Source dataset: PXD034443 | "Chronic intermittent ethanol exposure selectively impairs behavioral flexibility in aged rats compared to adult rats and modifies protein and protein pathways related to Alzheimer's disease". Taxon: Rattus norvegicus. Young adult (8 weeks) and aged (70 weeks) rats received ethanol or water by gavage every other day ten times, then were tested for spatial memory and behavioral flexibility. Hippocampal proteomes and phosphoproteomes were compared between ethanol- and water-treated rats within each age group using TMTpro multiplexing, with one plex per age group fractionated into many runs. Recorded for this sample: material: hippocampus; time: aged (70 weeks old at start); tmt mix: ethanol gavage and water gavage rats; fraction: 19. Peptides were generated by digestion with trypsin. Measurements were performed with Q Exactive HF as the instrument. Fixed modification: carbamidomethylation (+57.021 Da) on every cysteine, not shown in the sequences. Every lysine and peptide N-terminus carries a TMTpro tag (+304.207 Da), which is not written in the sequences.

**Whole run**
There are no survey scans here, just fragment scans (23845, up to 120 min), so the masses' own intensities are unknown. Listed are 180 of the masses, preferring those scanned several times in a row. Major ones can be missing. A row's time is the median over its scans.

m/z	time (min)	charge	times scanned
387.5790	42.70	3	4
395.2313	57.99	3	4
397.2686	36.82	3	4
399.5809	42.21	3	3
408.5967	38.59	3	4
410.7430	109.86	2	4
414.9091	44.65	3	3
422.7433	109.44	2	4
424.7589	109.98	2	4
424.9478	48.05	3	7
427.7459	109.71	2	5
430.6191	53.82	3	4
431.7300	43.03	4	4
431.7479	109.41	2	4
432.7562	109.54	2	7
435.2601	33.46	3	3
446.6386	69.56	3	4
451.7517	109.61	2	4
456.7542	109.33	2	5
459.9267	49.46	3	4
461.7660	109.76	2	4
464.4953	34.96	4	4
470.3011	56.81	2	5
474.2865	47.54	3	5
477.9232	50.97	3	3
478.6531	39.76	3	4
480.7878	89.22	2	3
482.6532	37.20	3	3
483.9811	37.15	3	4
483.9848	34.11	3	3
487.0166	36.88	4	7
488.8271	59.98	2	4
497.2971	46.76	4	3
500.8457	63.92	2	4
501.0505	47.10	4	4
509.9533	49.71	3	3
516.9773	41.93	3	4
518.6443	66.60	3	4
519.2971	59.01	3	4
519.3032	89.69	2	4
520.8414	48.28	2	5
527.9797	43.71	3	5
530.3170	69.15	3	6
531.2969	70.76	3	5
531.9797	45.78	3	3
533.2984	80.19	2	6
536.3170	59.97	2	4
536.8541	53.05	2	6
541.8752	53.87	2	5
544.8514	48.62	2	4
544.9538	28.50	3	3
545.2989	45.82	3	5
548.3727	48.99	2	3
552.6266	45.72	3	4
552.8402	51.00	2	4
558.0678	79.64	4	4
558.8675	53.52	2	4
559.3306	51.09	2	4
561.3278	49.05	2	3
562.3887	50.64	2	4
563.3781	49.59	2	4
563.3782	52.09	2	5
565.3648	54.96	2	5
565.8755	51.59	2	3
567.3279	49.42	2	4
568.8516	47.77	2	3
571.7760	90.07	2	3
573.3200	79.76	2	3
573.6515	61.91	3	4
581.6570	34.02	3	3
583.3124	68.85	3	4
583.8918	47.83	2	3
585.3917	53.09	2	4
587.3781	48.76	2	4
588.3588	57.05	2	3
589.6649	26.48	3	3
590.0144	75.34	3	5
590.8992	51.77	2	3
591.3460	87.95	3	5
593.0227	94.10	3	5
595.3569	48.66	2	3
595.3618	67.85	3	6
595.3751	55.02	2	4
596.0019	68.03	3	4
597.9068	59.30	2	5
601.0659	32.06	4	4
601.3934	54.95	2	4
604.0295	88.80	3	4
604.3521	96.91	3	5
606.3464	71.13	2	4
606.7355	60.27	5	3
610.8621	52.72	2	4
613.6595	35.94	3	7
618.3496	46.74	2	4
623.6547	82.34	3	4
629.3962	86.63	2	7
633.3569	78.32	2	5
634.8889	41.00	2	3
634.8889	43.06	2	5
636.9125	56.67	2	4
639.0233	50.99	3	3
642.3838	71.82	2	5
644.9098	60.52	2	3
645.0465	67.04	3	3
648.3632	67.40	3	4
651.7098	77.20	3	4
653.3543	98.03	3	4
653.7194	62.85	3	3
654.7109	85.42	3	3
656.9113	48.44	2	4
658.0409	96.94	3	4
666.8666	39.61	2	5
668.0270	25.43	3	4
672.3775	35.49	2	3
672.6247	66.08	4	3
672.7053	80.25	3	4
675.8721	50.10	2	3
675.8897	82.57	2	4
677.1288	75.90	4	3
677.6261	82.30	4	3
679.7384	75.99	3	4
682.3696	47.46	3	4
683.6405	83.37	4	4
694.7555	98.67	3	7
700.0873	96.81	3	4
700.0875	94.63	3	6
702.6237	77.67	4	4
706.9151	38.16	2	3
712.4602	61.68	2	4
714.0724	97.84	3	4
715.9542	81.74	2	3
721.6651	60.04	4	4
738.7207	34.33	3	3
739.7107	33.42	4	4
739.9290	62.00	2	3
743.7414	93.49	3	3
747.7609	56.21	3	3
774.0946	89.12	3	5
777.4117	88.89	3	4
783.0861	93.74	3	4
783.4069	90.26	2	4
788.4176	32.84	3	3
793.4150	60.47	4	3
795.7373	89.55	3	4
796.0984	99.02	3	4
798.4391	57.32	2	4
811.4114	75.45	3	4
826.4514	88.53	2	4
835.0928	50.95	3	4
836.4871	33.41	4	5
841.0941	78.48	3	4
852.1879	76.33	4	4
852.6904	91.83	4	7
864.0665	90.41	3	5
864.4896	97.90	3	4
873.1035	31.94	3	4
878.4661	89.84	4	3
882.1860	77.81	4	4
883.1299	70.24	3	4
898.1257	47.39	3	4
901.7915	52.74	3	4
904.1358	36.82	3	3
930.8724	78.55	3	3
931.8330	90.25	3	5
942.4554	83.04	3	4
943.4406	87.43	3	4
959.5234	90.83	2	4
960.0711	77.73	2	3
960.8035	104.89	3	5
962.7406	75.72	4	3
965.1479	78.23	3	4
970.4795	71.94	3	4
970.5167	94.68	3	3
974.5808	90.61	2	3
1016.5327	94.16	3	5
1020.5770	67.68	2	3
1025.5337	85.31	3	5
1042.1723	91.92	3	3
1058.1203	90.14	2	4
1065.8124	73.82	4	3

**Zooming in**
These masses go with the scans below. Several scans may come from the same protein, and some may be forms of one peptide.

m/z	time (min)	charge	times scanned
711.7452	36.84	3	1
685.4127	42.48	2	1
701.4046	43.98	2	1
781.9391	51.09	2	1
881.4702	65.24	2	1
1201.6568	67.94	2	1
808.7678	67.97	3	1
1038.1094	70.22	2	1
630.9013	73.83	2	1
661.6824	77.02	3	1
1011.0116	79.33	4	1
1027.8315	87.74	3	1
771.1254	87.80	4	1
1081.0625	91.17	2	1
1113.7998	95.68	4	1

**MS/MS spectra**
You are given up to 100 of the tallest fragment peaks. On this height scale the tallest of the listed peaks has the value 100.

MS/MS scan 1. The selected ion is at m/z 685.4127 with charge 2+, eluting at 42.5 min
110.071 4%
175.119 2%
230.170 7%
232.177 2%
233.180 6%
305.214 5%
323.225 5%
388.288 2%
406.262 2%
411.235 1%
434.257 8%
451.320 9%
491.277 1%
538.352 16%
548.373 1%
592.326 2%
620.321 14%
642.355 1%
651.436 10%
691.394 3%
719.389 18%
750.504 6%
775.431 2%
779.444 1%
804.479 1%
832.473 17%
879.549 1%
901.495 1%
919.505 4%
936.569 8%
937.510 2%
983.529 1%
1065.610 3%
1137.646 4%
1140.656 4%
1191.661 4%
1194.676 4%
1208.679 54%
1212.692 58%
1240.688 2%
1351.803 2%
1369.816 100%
Peaks accounted for: y1 +K (451.320), y2 +S (538.352), y3 +I (651.436), y4 +V (750.504), y5 +E (879.549), y6 +G (936.569), b1 +E (434.257), b2 +G (491.277), b3 +E (620.321), b4 +V (719.389), b5 +I (832.473), b6 +S (919.505), b6-H2O (901.495), a1 (406.262), a3 (592.326), a4 (691.394), a5 (804.479), prec (1369.816), tag ion (305.214)
Proposed sequence: EGEVISK (0.99)

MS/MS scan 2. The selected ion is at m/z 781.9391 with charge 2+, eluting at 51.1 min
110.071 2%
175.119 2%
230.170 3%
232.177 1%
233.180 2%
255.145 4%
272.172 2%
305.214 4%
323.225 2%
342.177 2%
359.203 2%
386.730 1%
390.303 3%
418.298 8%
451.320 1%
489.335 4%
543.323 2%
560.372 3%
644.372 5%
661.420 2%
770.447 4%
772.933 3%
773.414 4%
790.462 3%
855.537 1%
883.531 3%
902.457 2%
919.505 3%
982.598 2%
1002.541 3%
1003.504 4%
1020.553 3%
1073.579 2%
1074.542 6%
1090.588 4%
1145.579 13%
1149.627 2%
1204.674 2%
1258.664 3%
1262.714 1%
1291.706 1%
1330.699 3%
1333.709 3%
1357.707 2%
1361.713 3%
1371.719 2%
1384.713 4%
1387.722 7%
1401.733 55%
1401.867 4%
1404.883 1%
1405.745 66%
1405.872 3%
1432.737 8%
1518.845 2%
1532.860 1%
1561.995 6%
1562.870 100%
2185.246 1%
Peaks accounted for: y1 +R (175.119), y2 +P (272.172), y3 +S (359.203), y5 +AI (543.323), y6 +T (644.372), y7 +E (773.414), y8 +E (902.457), y9 +T (1003.504), y10 +A (1074.542), y11 +A (1145.579), b1 +L (418.298), b2 +A (489.335), b3 +A (560.372), b4 +T (661.420), b5 +E (790.462), b6 +E (919.505), b7 +T (1020.553), b9 +AI (1204.674), b10 +S (1291.706), y2-NH3 (255.145), y3-NH3 (342.177), b7-H2O (1002.541), b8-H2O (1073.579), a1 (390.303), prec-H2O(2+) (772.933), prec (1562.870), tag ion (305.214)
Proposed sequence: LAATEETAISPR (0.99)

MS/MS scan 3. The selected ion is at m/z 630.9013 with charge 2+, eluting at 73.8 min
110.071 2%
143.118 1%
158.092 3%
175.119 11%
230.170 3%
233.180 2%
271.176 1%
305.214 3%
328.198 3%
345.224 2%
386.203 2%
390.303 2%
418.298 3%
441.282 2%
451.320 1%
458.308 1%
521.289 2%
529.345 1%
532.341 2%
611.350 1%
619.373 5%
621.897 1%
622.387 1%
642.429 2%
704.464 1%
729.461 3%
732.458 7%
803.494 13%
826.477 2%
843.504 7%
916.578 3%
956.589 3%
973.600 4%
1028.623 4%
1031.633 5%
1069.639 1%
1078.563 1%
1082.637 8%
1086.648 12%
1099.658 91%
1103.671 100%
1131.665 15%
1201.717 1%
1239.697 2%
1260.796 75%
Peaks accounted for: y1 +R (175.119), y3 +GL (345.224), y4 +I (458.308), y5 +A (529.345), y6 +L (642.429), y7 +S (729.461), y8 +N (843.504), b1 +L (418.298), b2 +N (532.341), b3 +S (619.373), b4 +L (732.458), b5 +A (803.494), b6 +I (916.578), b7 +G (973.600), y1-NH3 (158.092), y2-NH3 (271.176), y3-NH3 (328.198), y4-NH3 (441.282), y8-NH3 (826.477), a1 (390.303), a4 (704.464), prec-H2O(2+) (621.897), prec-NH3(2+) (622.387), prec (1260.796), tag ion (305.214)
Proposed sequence: LNSLAIGLR (0.99)

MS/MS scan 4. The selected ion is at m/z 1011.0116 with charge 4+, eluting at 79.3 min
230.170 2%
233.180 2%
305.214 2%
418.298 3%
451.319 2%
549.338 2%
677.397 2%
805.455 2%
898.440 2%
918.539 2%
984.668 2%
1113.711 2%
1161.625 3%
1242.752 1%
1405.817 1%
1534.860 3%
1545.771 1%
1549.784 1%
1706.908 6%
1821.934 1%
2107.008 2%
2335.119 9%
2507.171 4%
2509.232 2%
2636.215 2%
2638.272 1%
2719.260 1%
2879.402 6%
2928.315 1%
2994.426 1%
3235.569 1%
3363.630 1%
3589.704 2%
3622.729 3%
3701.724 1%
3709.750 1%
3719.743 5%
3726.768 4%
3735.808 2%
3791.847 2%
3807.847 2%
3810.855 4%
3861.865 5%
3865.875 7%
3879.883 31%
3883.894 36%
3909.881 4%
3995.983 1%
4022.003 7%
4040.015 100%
Peaks accounted for: y1 +K (451.319), y3 +TK (984.668), y4 +E (1113.711), y5 +E (1242.752), y6 +Y (1405.817), y7 +E (1534.860), y9 +GD (1706.908), y10 +D (1821.934), y15 (2509.232), y16 +E (2638.272), b1 +L (418.298), b2 +M (549.338), b3 +Q (677.397), b4 +Q (805.455), b5 +L (918.539), b7 +QD (1161.625), b14 (2107.008), b16 +LD (2335.119), b18 +GD (2507.171), b19 +E (2636.215), b21 +YE (2928.315), tag ion (305.214)
Proposed sequence: LMQQLQDLEECREELDGDEYEETKK (0.99)

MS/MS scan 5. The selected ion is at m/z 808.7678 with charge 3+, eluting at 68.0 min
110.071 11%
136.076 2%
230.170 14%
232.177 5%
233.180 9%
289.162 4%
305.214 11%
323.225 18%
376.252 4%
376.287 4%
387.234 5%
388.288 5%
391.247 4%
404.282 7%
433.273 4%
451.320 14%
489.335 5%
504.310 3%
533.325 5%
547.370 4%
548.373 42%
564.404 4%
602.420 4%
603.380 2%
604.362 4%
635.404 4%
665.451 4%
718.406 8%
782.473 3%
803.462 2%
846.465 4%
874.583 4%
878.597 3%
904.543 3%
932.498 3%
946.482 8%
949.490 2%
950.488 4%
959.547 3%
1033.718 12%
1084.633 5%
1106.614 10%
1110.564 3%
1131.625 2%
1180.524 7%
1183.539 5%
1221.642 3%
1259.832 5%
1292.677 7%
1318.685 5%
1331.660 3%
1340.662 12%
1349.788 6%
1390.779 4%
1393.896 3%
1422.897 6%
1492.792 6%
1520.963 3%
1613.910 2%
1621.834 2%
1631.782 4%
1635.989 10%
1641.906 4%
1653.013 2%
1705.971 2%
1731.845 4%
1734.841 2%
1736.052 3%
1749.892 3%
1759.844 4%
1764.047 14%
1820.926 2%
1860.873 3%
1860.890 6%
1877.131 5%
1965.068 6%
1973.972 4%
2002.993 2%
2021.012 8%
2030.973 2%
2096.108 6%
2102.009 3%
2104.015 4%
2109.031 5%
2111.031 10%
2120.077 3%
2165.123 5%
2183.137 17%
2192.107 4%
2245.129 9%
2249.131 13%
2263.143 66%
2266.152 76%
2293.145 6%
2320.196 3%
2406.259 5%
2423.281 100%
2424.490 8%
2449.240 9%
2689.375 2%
Peaks accounted for: y1 +K (451.320), y2 +I (564.404), y3 +T (665.451), y6 +YQQ (1084.633), y7 +D(+21.98) (1221.642), y8 +A (1292.677), y10 +TV (1492.792), y11 +E (1621.834), y12 +Q (1749.892), y13 +A (1820.926), y14(2+) +A (946.482), y15 +E (2021.012), b1 +V (404.282), b2 +E (533.325), b3 +A (604.362), b5 +AQ (803.462), b6 +E (932.498), b10 (1340.662), b12 +YQ (1631.782), b13 +Q (1759.844), b14 +T (1860.890), b15 +I (1973.972), y5-NH3 (904.543), y15-H2O (2002.993), a1 (376.287), a13 (1731.845), imm. Y (136.076), tag ion (305.214)
Proposed sequence: VEAAQETVADYQQTIK and a sodium ion in place of a proton (+21.982 Da), position not fixed by the fragments (0.90)

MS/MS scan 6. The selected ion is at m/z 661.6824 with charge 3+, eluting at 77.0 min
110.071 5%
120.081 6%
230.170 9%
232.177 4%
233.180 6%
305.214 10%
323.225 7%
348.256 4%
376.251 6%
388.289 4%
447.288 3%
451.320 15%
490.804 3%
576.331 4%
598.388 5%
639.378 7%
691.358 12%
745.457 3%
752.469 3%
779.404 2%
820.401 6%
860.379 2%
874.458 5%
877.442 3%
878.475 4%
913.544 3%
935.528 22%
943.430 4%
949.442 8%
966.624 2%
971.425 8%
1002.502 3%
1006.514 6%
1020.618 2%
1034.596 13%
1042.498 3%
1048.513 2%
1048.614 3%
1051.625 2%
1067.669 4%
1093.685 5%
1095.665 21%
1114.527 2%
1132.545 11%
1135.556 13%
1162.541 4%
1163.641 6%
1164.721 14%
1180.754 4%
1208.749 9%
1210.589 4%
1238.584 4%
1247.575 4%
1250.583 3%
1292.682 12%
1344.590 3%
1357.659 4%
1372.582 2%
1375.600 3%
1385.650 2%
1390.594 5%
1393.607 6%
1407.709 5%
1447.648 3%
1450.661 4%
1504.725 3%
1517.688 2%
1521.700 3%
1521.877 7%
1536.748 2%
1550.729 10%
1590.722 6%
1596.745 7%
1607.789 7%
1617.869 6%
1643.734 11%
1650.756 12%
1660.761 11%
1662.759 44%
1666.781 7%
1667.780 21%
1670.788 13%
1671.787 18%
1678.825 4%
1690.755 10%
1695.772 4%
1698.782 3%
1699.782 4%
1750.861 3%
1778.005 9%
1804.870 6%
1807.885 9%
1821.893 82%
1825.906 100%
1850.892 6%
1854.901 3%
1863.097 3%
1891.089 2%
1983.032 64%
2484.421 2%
Peaks accounted for: no assignments
Proposed sequence: unknown

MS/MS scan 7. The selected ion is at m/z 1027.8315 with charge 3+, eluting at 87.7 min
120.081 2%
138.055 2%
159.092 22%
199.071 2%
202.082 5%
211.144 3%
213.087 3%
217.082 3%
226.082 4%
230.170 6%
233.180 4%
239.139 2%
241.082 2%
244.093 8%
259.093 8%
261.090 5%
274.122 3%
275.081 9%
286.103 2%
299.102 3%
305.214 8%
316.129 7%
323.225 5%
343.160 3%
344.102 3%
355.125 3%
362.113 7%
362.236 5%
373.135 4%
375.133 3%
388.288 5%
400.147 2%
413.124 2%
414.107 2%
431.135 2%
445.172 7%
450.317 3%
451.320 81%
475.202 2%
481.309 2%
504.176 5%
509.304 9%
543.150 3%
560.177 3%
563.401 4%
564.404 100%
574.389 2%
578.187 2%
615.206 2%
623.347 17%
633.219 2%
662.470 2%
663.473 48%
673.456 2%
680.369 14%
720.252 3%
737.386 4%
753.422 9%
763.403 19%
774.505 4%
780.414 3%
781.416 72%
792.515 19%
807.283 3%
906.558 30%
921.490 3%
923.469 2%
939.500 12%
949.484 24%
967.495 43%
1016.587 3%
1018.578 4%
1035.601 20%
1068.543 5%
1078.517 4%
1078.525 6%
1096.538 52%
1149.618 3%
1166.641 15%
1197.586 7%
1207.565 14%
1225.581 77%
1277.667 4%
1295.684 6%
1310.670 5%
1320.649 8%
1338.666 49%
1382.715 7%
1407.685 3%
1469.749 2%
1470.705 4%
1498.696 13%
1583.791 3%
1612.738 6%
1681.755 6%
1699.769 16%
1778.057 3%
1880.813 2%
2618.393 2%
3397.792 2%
Peaks accounted for: y1 +K (451.320), y2 +L (564.404), y3 +V (663.473), y4 +E (792.515), y5 +N (906.558), y6 +E (1035.601), y7 +M (1166.641), y8 +E (1295.684), y9 +S (1382.715), y10 +S (1469.749), y11 +N (1583.791), b1 +G (362.236), b2 +F (509.304), b3 +N (623.347), b4 +G (680.369), b5 +T (781.416), b6 +W (967.495), b7 +E (1096.538), b8 +E (1225.581), b9 +L (1338.666), b10 +C (1498.696), b11 +N (1612.738), b12 +S (1699.769), y4-H2O (774.505), y6-NH3 (1018.578), y7-NH3 (1149.618), y8-H2O (1277.667), b5-H2O (763.403), b6-H2O (949.484), b7-H2O (1078.525), b8-H2O (1207.565), b9-H2O (1320.649), b12-H2O (1681.755), a2 (481.309), a5 (753.422), a6 (939.500), a7 (1068.543), a8 (1197.586), a9 (1310.670), a10 (1470.705), int. SE-H2O (199.071), int. NS (202.082), int. SE (217.082), int. EN-H2O (226.082), int. EE-H2O (241.082), int. EN (244.093), int. EE (259.093), int. EM (261.090), int. LC (274.122), int. CN (275.081), int. WE (316.129), int. NEV (343.160), int. CNS-H2O (344.102), int. ENE-H2O (355.125), int. CNS (362.113), int. ENE (373.135), int. MEN (375.133), int. WEE (445.172), int. EMEN (504.176), imm. F (120.081), imm. W (159.092), tag ion (305.214)
Proposed sequence: GFNGTWEELCNSSEMENEVLK (0.99)

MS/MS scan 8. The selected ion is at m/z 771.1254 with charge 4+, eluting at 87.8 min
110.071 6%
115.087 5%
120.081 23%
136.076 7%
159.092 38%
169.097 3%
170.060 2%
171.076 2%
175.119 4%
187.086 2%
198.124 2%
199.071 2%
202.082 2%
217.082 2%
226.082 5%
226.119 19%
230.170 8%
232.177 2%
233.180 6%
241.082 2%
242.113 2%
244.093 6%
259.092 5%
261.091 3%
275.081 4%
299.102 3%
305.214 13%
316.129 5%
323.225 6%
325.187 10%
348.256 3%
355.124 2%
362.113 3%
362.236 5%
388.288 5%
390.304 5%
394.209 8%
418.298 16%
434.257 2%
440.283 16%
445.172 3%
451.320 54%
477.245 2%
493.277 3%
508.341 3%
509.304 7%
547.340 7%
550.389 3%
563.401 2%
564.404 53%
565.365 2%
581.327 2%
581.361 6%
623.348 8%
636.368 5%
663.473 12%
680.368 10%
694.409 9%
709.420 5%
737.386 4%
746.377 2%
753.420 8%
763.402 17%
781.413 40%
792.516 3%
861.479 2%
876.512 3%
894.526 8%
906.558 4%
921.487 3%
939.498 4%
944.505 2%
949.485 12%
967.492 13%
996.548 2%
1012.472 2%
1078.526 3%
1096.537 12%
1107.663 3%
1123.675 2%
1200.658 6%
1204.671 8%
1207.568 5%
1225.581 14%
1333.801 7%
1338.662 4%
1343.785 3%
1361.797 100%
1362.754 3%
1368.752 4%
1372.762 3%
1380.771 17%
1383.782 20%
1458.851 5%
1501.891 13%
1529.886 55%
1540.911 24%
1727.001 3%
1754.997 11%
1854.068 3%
The same neutral mass as scan 7, at another charge and at about the same time. Recurring here: that scan's b7, b8, b9, y1, y2, y3, y4 and y5.
Peaks accounted for: y1 +K (451.320), y2 +L (564.404), y3 +V (663.473), y4 +E (792.516), y5 +N (906.558), b1 +G (362.236), b2 +F (509.304), b3 +N (623.348), b4 +G (680.368), b5 +T (781.413), b6 +W (967.492), b7 +E (1096.537), b8 +E (1225.581), b9 +L (1338.662), b5-H2O (763.402), b6-H2O (949.485), b7-H2O (1078.526), b8-H2O (1207.568), a5 (753.420), a6 (939.498), int. CNS (362.113), int. WEE (445.172), imm. F (120.081), imm. W (159.092), tag ion (305.214)
Proposed sequence: GFNGTWEELCNSSEMENEVLK (0.99)

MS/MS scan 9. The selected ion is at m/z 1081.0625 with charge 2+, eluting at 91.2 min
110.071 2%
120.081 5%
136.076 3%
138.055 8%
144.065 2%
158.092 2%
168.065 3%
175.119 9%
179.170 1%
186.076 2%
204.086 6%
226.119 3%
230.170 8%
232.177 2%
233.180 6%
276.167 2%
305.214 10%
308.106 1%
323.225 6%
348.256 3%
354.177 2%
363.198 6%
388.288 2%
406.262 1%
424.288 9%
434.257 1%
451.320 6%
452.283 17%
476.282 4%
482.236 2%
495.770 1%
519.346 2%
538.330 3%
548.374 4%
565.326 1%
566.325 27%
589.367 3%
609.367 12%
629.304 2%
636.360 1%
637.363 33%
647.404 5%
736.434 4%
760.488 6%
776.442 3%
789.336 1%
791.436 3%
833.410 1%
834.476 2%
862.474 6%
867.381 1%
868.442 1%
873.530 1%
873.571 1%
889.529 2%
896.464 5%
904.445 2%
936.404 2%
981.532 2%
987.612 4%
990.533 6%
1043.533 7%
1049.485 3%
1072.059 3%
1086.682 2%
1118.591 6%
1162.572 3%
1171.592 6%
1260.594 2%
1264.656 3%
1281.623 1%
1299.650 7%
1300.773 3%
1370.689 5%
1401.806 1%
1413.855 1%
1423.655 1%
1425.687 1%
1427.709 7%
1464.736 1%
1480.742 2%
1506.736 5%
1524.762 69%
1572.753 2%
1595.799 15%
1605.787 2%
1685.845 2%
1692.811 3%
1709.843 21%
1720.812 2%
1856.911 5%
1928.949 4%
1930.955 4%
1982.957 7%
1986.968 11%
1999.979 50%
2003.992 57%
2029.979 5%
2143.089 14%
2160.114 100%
Peaks accounted for: y1 +R (175.119), y2 +T (276.167), y3 +S (363.198), y4 +L (476.282), y5 +L (589.367), y6 +F (736.434), y7 +C (896.464), y8 +F (1043.533), y9 +Q (1171.592), y10 +Q (1299.650), y11 +A (1370.689), y12 +G (1427.709), y13 +P (1524.762), y14 +A (1595.799), y15 +N (1709.843), b1 +F (452.283), b2 +N (566.325), b3 +A (637.363), b5 +PG (791.436), b6 +A (862.474), b7 +Q (990.533), b8 +Q (1118.591), b10 +FC (1425.687), b11 +F (1572.753), b12 +L (1685.845), y1-NH3 (158.092), y15-NH3 (1692.811), a1 (424.288), a2 (538.330), a3 (609.367), a6 (834.476), prec-H2O(2+) (1072.059), int. APG (226.119), int. FC (308.106), int. PGAQ (354.177), int. PGAQQ (482.236), int. PGAQQF (629.304), imm. F (120.081), tag ion (305.214)
Proposed sequence: FNAPGAQQFCFLLSTR (0.99)

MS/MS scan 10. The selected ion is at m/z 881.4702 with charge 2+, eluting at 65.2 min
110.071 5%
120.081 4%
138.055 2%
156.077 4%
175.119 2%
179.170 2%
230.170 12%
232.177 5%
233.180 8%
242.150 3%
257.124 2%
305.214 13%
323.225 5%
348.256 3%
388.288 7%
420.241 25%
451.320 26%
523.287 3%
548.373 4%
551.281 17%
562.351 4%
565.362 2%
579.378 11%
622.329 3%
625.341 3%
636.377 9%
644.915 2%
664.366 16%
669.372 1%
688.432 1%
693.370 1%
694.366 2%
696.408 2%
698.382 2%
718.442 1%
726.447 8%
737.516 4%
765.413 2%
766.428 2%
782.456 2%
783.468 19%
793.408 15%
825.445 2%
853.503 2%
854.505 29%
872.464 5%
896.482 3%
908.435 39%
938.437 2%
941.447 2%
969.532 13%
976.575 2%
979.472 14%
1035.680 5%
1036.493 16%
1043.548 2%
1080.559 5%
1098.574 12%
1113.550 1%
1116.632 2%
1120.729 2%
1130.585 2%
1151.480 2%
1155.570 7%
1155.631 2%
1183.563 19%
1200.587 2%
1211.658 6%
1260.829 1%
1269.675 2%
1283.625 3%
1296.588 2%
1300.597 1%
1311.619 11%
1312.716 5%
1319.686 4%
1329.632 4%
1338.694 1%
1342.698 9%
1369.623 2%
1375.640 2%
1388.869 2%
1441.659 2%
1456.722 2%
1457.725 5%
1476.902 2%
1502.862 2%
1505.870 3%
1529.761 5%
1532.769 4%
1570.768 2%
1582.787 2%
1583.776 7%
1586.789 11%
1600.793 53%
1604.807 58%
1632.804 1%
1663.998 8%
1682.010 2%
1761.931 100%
Peaks accounted for: y1 +K (451.320), y2 +Q (579.378), y3 +F (726.447), y4 +G (783.468), y5 +A (854.505), y6 +D (969.532), y7 +E (1098.574), y8 +I (1211.658), y9 +M (1342.698), b1 +D (420.241), b2 +M (551.281), b3 +I (664.366), b4 +E (793.408), b5 +D (908.435), b6 +A (979.472), b7 +G (1036.493), b8 +F (1183.563), b9 +Q (1311.619), y2-NH3 (562.351), y7-H2O (1080.559), a2 (523.287), a3 (636.377), a4 (765.413), a8 (1155.570), a9 (1283.625), prec-H2O(2+) (872.464), prec (1761.931), imm. F (120.081), tag ion (305.214)
Proposed sequence: DMIEDAGFQK (0.99)

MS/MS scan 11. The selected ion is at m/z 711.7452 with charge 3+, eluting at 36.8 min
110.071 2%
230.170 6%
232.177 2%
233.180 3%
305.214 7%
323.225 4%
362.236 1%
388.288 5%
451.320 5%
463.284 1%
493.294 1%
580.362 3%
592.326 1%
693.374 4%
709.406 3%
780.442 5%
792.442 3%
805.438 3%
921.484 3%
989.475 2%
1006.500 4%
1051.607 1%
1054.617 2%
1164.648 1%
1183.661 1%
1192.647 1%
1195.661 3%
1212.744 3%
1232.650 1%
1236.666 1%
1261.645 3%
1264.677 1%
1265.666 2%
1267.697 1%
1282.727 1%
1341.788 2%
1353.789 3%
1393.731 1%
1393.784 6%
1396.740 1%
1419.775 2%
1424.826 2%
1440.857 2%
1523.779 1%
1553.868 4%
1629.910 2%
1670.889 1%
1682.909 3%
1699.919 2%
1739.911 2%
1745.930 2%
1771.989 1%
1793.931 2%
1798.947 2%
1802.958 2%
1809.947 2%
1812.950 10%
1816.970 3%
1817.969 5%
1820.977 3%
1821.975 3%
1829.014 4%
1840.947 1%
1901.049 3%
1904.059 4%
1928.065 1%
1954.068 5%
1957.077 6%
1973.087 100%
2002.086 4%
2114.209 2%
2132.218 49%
Peaks accounted for: y1 +K (451.320), y2 +E (580.362), y3 +E (709.406), y4 +A (780.442), y5 +K (1212.744), y6 +E (1341.788), y7 +V (1440.857), y10 +TTE (1771.989), b1 +G (362.236), b2 +T (463.284), b4 +TE (693.374), b5 +V (792.442), b6 +E (921.484), b7 +K (1353.789), b8 +A (1424.826), b9 +E (1553.868), b10 +E (1682.909), tag ion (305.214)
Proposed sequence: GTTEVEKAEEK (0.90)

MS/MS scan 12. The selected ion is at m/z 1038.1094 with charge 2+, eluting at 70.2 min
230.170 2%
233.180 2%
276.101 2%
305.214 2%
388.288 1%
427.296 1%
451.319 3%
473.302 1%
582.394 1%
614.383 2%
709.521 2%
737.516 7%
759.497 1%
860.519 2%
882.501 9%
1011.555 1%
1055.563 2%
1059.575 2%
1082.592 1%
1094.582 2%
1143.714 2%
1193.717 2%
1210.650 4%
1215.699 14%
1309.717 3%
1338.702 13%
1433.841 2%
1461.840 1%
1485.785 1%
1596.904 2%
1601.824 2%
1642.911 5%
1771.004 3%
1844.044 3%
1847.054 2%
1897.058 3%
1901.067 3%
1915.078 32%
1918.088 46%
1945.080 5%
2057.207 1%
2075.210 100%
Peaks accounted for: y1 +K (451.319), y2 +Y (614.383), y4 +FV (860.519), y6 +PD(+21.98) (1094.582), y8 +PF (1338.702), b1 +K (737.516), b5 (1215.699), b7 +FV (1461.840), a1 (709.521), a7 (1433.841), prec (2075.210), tag ion (305.214)
Proposed sequence: KPFPDFVYK, carrying a sodium ion in place of a proton (+21.982 Da) at an undetermined site (0.90)

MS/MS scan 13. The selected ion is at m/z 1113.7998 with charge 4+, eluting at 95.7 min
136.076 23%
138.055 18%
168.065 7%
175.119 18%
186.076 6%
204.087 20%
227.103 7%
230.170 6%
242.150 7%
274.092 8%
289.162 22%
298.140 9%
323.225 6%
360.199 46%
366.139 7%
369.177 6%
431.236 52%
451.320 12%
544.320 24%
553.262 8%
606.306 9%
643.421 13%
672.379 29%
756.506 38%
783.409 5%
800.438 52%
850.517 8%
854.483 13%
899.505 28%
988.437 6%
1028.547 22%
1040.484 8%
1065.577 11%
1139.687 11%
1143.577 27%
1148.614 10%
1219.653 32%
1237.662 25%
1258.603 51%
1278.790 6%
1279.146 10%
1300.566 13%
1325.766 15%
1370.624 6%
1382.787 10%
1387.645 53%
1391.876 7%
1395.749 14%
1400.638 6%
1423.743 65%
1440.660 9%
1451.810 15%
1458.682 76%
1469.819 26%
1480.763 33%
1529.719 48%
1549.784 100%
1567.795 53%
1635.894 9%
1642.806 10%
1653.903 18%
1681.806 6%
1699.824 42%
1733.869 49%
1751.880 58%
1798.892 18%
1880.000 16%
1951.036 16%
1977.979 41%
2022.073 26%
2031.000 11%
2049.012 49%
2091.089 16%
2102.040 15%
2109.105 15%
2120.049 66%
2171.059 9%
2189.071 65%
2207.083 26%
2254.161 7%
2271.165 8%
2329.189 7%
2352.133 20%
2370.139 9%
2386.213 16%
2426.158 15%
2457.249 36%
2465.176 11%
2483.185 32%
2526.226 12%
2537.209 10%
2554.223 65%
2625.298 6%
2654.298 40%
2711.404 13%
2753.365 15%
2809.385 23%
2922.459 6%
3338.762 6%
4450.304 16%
Peaks accounted for: no assignments
Proposed sequence: unidentified

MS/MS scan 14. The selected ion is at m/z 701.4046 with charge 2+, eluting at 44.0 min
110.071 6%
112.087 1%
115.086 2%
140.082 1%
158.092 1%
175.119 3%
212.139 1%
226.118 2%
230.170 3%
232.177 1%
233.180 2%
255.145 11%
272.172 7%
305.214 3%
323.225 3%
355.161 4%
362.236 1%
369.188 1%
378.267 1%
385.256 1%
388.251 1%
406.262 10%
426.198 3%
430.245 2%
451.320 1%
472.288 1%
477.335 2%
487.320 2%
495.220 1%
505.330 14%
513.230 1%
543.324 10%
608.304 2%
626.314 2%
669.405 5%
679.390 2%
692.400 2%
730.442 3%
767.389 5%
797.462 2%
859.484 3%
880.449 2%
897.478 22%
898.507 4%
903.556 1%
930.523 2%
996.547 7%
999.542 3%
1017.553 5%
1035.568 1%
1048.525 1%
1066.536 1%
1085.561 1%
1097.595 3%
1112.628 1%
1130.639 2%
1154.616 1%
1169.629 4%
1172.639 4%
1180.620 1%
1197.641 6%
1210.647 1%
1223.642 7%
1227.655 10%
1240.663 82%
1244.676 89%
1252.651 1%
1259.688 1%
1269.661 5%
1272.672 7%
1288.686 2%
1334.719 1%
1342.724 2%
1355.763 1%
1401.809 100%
Peaks accounted for: y1 +R (175.119), y2 +P (272.172), y3 +L (385.256), y4 +S (472.288), y5 +A (543.324), y8 +PQE (897.478), y9 +V (996.547), b1 +T (406.262), b2 +V (505.330), b4 +PQ (730.442), b5 +E (859.484), b6 +A (930.523), b7 +S (1017.553), b8 +L (1130.639), y1-NH3 (158.092), y2-NH3 (255.145), y8-NH3 (880.449), b2-H2O (487.320), b7-H2O (999.542), b8-H2O (1112.628), a1 (378.267), a2 (477.335), prec-H2O(2+) (692.400), prec (1401.809), int. PQE (355.161), int. PQEA (426.198), int. PQEAS (513.230), int. PQEASL (626.314), imm. R-NH3 (112.087), tag ion (305.214)
Proposed sequence: TVPQEASLPR (0.99)

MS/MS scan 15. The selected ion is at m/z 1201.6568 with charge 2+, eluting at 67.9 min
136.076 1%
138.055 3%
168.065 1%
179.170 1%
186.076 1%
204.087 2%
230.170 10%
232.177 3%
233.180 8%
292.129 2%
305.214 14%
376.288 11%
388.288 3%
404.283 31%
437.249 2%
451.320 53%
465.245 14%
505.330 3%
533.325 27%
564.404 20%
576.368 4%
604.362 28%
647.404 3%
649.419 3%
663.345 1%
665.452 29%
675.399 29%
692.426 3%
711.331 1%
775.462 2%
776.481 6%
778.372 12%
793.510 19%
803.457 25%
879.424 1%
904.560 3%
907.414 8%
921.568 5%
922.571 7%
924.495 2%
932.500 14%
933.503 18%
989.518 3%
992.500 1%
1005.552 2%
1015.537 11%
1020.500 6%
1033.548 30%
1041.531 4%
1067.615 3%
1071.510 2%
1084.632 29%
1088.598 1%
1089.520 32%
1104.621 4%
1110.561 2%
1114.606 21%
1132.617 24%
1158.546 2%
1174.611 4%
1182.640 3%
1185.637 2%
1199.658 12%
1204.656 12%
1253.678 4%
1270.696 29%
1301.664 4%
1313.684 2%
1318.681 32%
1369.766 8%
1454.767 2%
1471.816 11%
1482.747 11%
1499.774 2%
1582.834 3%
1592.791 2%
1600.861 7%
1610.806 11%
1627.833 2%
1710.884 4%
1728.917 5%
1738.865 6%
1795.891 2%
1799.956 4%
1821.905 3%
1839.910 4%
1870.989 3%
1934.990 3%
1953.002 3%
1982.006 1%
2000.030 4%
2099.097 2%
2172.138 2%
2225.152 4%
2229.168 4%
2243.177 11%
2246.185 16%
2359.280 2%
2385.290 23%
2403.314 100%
Compared with scan 5, this peptide measures about 21.98 Da lighter. The peaks in common include scan 5's b2, b3, b5, b6, y1, y2, y3 and y6. Shifted by that mass: scan 5's b10 to 1318.681, y7 to 1199.658, y8 to 1270.696.
Peaks accounted for: y1 +K (451.320), y2 +I (564.404), y3 +T (665.452), y4 +Q (793.510), y5 +Q (921.568), y6 +Y (1084.632), y7 +D (1199.658), y8 +A (1270.696), y9 +V (1369.766), b1 +V (404.283), b2 +E (533.325), b3 +A (604.362), b4 +A (675.399), b5 +Q (803.457), b6 +E (932.500), b7 +T (1033.548), b8 +V (1132.617), b10 +AD (1318.681), y4-NH3 (776.481), y7-NH3 (1182.640), y8-NH3 (1253.678), y11-NH3 (1582.834), y12-NH3 (1710.884), y15-NH3 (1982.006), b7-H2O (1015.537), b8-H2O (1114.606), b9-H2O (1185.637), b10-NH3 (1301.664), a1 (376.288), a2 (505.330), a3 (576.368), a4 (647.404), a5 (775.462), a7 (1005.552), a8 (1104.621), int. YQ (292.129), imm. Y (136.076), tag ion (305.214)
Proposed sequence: VEAAQETVADYQQTIK (0.99)

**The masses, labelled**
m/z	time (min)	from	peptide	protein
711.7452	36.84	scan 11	GTTEVEKAEEK	Chd4
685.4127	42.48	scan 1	EGEVISK	Cacnb2
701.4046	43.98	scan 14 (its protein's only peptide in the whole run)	TVPQEASLPR	Clcn7 (rests on one peptide)
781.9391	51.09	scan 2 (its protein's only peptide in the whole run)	LAATEETAISPR	Paxx (rests on one peptide)
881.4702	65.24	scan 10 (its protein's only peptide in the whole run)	DMIEDAGFQK	Coq5 (rests on one peptide)
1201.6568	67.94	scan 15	VEAAQETVADYQQTIK	Dctn1
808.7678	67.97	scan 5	VEAAQETVADYQQTIK plus a sodium ion in place of a proton (+21.982 Da), site not determined	Dctn1
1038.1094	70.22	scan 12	KPFPDFVYK and a sodium ion in place of a proton (+21.982 Da), position not fixed by the fragments	Dpysl2
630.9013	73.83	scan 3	LNSLAIGLR	Aldh18a1
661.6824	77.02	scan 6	unlabelled	-
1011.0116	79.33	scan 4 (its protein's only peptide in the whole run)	LMQQLQDLEECREELDGDEYEETKK	Lzic (rests on one peptide)
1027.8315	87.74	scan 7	GFNGTWEELCNSSEMENEVLK	Acsl3
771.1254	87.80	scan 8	GFNGTWEELCNSSEMENEVLK	Acsl3
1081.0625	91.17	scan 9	FNAPGAQQFCFLLSTR	Chd4
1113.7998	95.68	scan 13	unlabelled	-

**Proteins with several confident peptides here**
- Scans 9 and 11: 2 peptides of Chromodomain-helicase-DNA-binding protein 4 (Chd4, E9PU01). These scans cover residues 1112-1127 and 1653-1663 of its 1928 residues.